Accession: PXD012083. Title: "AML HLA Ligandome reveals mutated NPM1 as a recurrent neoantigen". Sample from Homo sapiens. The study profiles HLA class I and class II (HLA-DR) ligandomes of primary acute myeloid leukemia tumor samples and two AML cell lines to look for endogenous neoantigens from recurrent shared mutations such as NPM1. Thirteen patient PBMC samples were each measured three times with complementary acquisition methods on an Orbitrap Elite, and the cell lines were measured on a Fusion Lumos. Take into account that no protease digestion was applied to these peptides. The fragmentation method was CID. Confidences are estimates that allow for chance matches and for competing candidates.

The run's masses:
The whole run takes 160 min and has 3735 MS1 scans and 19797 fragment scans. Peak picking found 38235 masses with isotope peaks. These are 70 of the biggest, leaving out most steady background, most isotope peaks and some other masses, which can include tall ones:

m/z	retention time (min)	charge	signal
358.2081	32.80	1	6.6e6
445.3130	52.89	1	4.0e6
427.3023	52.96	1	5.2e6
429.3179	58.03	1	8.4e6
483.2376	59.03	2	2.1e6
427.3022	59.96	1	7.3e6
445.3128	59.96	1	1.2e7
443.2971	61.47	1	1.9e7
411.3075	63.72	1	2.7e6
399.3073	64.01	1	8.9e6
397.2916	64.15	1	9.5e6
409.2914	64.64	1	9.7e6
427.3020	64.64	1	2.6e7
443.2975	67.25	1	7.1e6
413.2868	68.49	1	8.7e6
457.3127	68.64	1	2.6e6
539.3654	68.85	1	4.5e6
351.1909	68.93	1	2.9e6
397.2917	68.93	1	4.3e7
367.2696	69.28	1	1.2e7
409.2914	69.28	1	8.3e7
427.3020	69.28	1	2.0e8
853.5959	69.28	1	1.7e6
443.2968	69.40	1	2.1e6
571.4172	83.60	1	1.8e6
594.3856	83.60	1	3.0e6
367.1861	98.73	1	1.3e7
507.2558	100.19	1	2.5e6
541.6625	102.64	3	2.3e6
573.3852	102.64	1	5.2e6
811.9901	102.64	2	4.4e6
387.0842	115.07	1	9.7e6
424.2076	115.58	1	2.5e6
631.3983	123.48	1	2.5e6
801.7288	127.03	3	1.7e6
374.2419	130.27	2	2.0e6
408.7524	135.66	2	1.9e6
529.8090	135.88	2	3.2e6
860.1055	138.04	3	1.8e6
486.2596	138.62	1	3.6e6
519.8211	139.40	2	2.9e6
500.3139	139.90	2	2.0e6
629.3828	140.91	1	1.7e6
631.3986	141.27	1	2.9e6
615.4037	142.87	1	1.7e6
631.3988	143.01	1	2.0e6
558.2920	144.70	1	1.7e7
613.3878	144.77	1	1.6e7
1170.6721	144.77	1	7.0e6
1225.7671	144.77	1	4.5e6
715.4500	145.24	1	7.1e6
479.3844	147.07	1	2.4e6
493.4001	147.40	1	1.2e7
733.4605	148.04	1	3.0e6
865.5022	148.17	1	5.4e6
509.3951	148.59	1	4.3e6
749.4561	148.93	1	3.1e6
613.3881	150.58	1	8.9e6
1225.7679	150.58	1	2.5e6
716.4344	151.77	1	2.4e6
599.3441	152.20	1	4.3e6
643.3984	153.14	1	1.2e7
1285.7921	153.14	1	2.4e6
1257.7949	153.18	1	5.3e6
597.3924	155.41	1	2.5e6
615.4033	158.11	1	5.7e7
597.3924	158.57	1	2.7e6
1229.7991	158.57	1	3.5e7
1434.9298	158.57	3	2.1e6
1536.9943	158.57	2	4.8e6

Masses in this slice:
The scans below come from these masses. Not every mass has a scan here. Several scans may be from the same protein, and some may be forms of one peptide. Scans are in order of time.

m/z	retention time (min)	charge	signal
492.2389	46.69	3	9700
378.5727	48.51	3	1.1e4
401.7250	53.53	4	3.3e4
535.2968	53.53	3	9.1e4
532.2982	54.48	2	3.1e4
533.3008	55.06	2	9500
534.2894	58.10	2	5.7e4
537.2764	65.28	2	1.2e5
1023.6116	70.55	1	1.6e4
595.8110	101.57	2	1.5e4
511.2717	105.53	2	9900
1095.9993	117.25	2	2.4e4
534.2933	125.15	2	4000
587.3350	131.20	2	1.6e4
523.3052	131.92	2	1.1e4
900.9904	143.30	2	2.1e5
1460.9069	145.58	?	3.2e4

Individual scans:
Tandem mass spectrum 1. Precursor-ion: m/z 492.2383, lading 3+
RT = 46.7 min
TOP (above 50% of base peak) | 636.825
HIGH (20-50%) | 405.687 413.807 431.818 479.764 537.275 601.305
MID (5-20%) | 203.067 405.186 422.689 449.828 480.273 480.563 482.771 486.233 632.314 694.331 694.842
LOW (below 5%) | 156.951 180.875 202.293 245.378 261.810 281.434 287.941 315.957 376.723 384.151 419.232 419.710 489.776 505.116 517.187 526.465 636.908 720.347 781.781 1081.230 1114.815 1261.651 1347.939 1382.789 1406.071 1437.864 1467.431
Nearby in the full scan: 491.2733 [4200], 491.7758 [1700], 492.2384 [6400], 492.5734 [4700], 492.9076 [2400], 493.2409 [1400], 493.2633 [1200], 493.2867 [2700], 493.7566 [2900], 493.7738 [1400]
Possible sequences:
1) SDAQDGPRVRYNP	good
Source protein: Nuclear RNA export factor 1 (NXF1, Q9UBU9)
Interpreted peaks: y8^2+ (479.764), y9^2+ (537.275), y10^2+ (601.305), y11^2+ (636.825), y12^2+ (694.331), b2 (203.067), b5 (517.187), b4-H2O (384.151), precursor-H2O^3+ (486.233)

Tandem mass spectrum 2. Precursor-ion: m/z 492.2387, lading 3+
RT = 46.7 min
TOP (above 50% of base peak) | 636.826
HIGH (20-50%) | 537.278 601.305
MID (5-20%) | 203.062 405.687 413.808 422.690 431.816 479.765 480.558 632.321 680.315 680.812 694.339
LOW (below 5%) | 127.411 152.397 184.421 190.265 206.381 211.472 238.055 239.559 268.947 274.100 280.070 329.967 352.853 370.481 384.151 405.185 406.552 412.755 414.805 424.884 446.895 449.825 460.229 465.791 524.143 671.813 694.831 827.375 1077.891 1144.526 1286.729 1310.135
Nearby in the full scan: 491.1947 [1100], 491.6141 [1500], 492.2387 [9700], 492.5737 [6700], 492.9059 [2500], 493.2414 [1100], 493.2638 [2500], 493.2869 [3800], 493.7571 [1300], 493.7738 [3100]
The same precursor as scan 1 and at about the same time. The peaks in common include scan 1's y8^2+, y9^2+, y10^2+, y11^2+ and y12^2+.
Possible sequences:
1) SDAQDGPRVRYNP	firm
Source protein: Nuclear RNA export factor 1 (NXF1, Q9UBU9)
Interpreted peaks: y8^2+ (479.765), y9^2+ (537.278), y10^2+ (601.305), y11^2+ (636.826), y11^3+ (424.884), y12^2+ (694.339), b3 (274.100), b8 (827.375), b12^2+ (680.315), b4-H2O (384.151), b8-H2O^2+ (405.185), b12-NH3^2+ (671.813), b12^2+ isotope (680.812)

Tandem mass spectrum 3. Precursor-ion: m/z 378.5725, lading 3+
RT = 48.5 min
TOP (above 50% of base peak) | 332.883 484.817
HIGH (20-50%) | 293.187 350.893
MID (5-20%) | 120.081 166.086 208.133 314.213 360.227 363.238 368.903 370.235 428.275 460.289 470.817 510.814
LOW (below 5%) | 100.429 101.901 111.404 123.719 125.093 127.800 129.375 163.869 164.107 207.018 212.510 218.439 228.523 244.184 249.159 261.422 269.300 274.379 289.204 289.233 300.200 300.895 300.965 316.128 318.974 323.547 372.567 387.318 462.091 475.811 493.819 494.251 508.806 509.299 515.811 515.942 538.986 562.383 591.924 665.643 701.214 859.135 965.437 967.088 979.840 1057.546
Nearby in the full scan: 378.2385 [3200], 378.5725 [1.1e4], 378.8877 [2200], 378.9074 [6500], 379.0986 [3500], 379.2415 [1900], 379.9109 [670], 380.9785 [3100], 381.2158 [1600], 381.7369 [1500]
Possible sequences:
1) ITKRKEVIF	firm
Source protein: Myb/SANT-like DNA-binding domain-containing protein 4 (MSANTD4, Q8NCY6)
Interpreted peaks: y1 (166.086), y7^2+ (460.289), y8^2+ (510.814), b7^2+ (428.275), b8^2+ (484.817), y3-H2O (360.227), b8-H2O^2+ (475.811), precursor-H2O^3+ (372.567), imm. F (120.081)

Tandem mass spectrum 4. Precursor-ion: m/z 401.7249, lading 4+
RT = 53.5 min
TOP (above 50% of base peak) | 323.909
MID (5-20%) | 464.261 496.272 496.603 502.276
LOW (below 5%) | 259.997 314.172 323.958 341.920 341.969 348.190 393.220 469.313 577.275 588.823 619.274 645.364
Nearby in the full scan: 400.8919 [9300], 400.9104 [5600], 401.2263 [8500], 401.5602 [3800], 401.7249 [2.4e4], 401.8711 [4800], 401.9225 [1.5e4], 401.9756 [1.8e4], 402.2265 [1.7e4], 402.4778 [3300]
Possible sequences:
1) VNTLIRPDGEKKAY	good
Source protein: Large ribosomal subunit protein uL23 (RPL23A, P62750)
Interpreted peaks: y6^2+ (348.190), y10^2+ (588.823), y11^2+ (645.364), y12^3+ (464.261), y13^3+ (502.276)

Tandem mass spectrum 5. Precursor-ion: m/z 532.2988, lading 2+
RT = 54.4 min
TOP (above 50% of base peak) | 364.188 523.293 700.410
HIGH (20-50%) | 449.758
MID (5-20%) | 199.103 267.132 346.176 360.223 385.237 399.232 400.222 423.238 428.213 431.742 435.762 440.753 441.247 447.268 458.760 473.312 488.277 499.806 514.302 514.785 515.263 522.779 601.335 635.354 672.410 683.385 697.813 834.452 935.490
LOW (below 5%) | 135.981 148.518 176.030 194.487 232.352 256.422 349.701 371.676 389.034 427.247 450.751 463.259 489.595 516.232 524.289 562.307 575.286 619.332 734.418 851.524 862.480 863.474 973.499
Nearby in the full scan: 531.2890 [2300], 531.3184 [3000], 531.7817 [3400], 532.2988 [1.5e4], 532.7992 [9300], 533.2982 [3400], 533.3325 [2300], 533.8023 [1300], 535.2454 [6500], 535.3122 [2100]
Possible sequences:
1) KTRTNVPTF	firm
Source protein: S100P-binding protein (S100PBP, Q96BU1)
Interpreted peaks: y2 (267.132), y3 (364.188), y4 (463.259), y7 (834.452), y8 (935.490), b5 (601.335), b6 (700.410), b7^2+ (399.232), b8^2+ (449.758), y3-H2O (346.176), b6-NH3 (683.385), b8-H2O^2+ (440.753), b8-NH3^2+ (441.247), a6 (672.410), precursor-H2O^2+ (523.293)

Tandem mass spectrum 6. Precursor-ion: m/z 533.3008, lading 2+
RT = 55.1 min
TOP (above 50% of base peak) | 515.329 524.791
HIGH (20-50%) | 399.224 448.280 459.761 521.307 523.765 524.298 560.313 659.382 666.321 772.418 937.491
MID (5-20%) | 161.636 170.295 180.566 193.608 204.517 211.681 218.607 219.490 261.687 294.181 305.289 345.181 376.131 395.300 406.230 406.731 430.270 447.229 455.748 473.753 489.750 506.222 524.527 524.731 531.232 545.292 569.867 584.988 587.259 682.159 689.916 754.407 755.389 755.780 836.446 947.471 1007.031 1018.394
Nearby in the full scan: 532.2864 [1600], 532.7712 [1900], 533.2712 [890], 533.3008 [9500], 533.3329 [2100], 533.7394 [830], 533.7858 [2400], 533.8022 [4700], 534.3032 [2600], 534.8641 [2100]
Possible sequences:
1) KTLSDVQKF	firm
Source protein: Choline transporter-like protein 1 (SLC44A1, Q8WWI5)
Interpreted peaks: y2 (294.181), y4 (521.307), y7 (836.446), y8 (937.491), b4 (430.270), b5 (545.292), b7 (772.418), b7-H2O (754.407), b7-NH3 (755.389), precursor-H2O^2+ (524.298), precursor-NH3^2+ (524.791)

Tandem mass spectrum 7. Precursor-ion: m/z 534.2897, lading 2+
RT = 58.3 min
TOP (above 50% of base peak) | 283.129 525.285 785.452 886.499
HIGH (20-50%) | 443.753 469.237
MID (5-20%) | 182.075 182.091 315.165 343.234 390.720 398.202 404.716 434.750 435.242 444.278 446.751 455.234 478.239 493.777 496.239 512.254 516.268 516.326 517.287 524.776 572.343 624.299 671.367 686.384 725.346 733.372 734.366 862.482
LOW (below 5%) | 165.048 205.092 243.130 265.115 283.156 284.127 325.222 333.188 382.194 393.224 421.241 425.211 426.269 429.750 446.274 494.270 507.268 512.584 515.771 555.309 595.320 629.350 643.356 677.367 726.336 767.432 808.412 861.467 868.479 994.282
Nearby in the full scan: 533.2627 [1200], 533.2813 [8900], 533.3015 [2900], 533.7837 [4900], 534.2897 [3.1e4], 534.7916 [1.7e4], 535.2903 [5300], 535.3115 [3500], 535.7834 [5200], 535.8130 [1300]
Possible sequences:
1) KTLTQGGVTY	firm
Source protein: Four and a half LIM domains protein 3 (FHL3, Q13643)
Interpreted peaks: y2 (283.129), y3 (382.194), y5 (496.239), y6 (624.299), y7 (725.346), b3 (343.234), b4 (444.278), b5 (572.343), b7 (686.384), b8 (785.452), b9 (886.499), b9^2+ (443.753), y2-H2O (265.115), b3-H2O (325.222), b4-H2O (426.269), b5-NH3 (555.309), b9-H2O^2+ (434.750), b9-NH3^2+ (435.242), precursor-H2O^2+ (525.285), GGVT internal (315.165)

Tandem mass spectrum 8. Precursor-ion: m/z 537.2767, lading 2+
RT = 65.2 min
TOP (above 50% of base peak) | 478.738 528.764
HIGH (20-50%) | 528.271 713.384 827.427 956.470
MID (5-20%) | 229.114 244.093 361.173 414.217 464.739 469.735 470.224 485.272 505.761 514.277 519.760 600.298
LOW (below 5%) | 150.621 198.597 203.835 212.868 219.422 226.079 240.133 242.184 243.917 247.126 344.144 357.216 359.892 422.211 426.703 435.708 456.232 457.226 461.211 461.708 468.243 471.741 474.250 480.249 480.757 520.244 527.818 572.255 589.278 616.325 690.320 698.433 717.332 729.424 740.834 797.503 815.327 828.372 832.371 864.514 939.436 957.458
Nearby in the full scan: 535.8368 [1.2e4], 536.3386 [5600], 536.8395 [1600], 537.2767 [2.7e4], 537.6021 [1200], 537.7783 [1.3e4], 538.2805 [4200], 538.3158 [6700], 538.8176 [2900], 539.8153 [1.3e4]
Possible sequences:
1) KLDQDLNEV	firm
Source protein: Structural maintenance of chromosomes protein 3 (SMC3, Q9UQE7)
Interpreted peaks: y2 (247.126), y3 (361.173), y4 (474.250), y5 (589.278), y7 (832.371), b2 (242.184), b3 (357.216), b4 (485.272), b5 (600.298), b6 (713.384), b7 (827.427), b7^2+ (414.217), b8 (956.470), b8^2+ (478.738), y3-NH3 (344.144), y4-NH3 (457.226), y5-NH3 (572.255), b4-NH3 (468.243), b8-NH3 (939.436), b8-H2O^2+ (469.735), b8-NH3^2+ (470.224), precursor-H2O^2+ (528.271), precursor-NH3^2+ (528.764), DQ internal (244.093)

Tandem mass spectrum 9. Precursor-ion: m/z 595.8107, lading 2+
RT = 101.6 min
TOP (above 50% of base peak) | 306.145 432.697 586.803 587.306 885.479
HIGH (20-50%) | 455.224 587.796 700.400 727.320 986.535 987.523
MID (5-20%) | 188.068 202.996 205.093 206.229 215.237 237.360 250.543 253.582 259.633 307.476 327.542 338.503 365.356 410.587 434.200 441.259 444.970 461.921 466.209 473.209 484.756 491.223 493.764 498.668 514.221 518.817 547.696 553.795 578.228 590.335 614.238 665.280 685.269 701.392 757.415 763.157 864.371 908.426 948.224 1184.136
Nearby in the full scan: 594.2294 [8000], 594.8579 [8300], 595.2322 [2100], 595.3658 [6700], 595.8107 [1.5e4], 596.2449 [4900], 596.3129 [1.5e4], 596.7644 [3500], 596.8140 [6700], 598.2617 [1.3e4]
Possible sequences:
1) STLRELGQTW	firm
Source protein: Nesprin-1 (SYNE1, Q8NF91)
Interpreted peaks: y1 (205.093), y2 (306.145), y3 (434.200), y4 (491.223), b5 (587.306), b6 (700.400), b7 (757.415), b8 (885.479), b9 (986.535), b9^2+ (493.764), y4-H2O (473.209), b9-H2O^2+ (484.756), precursor-H2O^2+ (586.803)

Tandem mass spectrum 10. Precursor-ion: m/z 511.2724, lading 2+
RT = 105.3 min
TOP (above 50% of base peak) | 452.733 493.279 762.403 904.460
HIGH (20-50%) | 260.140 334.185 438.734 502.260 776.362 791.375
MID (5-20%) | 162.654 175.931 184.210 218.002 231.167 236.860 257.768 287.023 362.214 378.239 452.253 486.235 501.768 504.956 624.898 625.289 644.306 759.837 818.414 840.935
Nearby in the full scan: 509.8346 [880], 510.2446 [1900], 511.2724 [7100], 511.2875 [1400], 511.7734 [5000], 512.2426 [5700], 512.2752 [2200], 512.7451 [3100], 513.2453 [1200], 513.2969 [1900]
Possible sequences:
1) KMPEGTFLV	firm
Source protein: Cytokine-inducible SH2-containing protein (CISH, Q9NSE2)
Interpreted peaks: y2 (231.167), y3 (378.239), y7 (762.403), b2 (260.140), b4 (486.235), b6 (644.306), b7 (791.375), b8 (904.460), b8^2+ (452.733)

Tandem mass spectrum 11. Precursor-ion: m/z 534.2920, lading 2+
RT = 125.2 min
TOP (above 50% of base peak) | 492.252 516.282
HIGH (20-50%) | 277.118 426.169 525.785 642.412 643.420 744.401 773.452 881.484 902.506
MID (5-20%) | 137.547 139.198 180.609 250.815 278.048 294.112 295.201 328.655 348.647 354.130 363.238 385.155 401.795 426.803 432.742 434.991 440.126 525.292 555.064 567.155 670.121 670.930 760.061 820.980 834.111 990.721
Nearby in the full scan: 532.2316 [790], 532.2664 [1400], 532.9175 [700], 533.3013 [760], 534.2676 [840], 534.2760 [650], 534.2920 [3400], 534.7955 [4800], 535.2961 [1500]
Possible sequences:
1) VSTKILMEF	fair
Source protein: Structural maintenance of chromosomes protein 3 (SMC3, Q9UQE7), if the peptide is right
Interpreted peaks: y3 (426.169), y7 (881.484), b6 (642.412), b7 (773.452), b8 (902.506), y2-H2O (277.118), precursor-H2O^2+ (525.292), precursor-NH3^2+ (525.785)

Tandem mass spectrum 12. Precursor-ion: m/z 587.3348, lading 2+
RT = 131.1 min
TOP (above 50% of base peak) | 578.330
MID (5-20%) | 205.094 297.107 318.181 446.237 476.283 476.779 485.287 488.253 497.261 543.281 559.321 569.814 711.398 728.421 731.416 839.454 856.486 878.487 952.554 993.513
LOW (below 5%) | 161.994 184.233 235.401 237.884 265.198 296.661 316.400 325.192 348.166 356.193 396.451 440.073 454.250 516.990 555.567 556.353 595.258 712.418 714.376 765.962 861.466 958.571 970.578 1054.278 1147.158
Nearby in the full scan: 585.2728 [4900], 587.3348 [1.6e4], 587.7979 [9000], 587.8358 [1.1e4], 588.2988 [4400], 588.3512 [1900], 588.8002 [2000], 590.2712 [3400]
Possible sequences:
1) QSSKALLQLW	firm
Source protein: Nesprin-1 (SYNE1, Q8NF91)
Interpreted peaks: y1 (205.094), y2 (318.181), y3 (446.237), y4 (559.321), y8 (958.571), b7 (728.421), b8 (856.486), b9^2+ (485.287), b7-NH3 (711.398), b8-NH3 (839.454), b9-NH3 (952.554), b9-H2O^2+ (476.283), b9-NH3^2+ (476.779), precursor-H2O^2+ (578.330)

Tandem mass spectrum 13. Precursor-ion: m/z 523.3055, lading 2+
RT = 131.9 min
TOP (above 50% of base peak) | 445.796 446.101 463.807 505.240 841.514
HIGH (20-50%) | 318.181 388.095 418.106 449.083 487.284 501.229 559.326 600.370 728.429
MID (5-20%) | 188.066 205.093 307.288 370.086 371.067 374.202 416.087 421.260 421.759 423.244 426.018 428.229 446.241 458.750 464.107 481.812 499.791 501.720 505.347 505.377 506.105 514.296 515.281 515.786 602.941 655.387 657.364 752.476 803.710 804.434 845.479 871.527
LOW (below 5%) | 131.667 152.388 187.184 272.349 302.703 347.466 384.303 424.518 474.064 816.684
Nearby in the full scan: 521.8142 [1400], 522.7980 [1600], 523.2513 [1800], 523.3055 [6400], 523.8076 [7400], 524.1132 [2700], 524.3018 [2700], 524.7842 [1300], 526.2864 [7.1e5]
Relative to scan 12, this peptide measures about 128.06 Da lighter. Shared peaks include that scan's y1, y2, y3 and y4. Moved by the same mass, divided by the ion's charge: scan 12's b7 to 600.370 (b6 here), b8 to 728.429 (b7 here), b9^2+ to 421.260 (b8^2+ here).
Possible sequences:
1) SSKALLQLW	firm
Source protein: Nesprin-1 (SYNE1, Q8NF91)
Interpreted peaks: y1 (205.093), y2 (318.181), y3 (446.241), y4 (559.326), y7 (871.527), b4 (374.202), b5 (487.284), b6 (600.370), b7 (728.429), b8 (841.514), b8^2+ (421.260), y3-H2O (428.229), y5-NH3 (655.387), precursor-H2O^2+ (514.296)

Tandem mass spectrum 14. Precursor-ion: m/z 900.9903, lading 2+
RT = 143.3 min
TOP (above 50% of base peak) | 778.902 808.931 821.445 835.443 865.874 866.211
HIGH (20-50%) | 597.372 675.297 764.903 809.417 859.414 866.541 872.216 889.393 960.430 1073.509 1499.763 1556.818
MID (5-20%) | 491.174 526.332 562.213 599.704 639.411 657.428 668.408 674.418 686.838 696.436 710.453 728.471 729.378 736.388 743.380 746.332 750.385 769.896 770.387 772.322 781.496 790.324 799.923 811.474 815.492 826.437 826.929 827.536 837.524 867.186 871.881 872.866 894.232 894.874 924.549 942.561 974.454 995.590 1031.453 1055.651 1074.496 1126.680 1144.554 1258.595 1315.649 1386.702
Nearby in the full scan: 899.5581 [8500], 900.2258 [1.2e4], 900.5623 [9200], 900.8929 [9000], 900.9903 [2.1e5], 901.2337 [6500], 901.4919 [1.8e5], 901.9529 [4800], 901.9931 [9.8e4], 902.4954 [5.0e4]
Possible sequences:
1) LAPDYDALDVANKIGII	firm
Source protein: Large ribosomal subunit protein uL23 (RPL23A, P62750)
Interpreted peaks: y6 (657.428), y7 (728.471), y8 (827.536), y9 (942.561), y10 (1055.651), y11 (1126.680), y15^2+ (808.931), b6 (675.297), b7 (746.332), b8 (859.414), b9 (974.454), b10 (1073.509), b11 (1144.554), b12 (1258.595), b13 (1386.702), b14 (1499.763), b14^2+ (750.385), b15 (1556.818), b15^2+ (778.902), b16^2+ (835.443), y9-H2O (924.549), y15-H2O^2+ (799.923), b15-H2O^2+ (769.896), b15-NH3^2+ (770.387), b16-H2O^2+ (826.437), b16-NH3^2+ (826.929), PDYD internal (491.174), PDYDA internal (562.213)

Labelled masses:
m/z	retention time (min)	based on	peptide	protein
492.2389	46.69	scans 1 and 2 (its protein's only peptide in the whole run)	SDAQDGPRVRYNP	NXF1 (rests on one peptide)
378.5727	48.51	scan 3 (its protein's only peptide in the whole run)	ITKRKEVIF	MSANTD4 (rests on one peptide)
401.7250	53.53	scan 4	VNTLIRPDGEKKAY	RPL23A
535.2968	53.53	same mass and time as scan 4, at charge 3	VNTLIRPDGEKKAY	RPL23A
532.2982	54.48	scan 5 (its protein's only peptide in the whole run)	KTRTNVPTF	S100PBP (rests on one peptide)
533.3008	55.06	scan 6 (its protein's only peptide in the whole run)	KTLSDVQKF	SLC44A1 (rests on one peptide)
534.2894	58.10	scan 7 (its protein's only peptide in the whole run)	KTLTQGGVTY	FHL3 (rests on one peptide)
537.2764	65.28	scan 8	KLDQDLNEV	SMC3
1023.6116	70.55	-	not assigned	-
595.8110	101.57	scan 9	STLRELGQTW	SYNE1
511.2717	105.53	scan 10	KMPEGTFLV	CISH
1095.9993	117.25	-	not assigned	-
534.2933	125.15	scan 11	VSTKILMEF (uncertain)	SMC3, if the peptide is right
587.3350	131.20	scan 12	QSSKALLQLW	SYNE1
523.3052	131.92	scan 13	SSKALLQLW	SYNE1
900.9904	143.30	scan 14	LAPDYDALDVANKIGII	RPL23A
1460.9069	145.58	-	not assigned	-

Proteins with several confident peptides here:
- Scans 4 and 14: 2 peptides of Large ribosomal subunit protein uL23 (RPL23A, P62750). These scans cover residues 124-137 and 140-156 of its 156 residues.
- Scans 9, 12 and 13: 3 peptides of Nesprin-1 (SYNE1, Q8NF91). These scans cover residues 7102-7111 and 7232-7241 of its 8797 residues.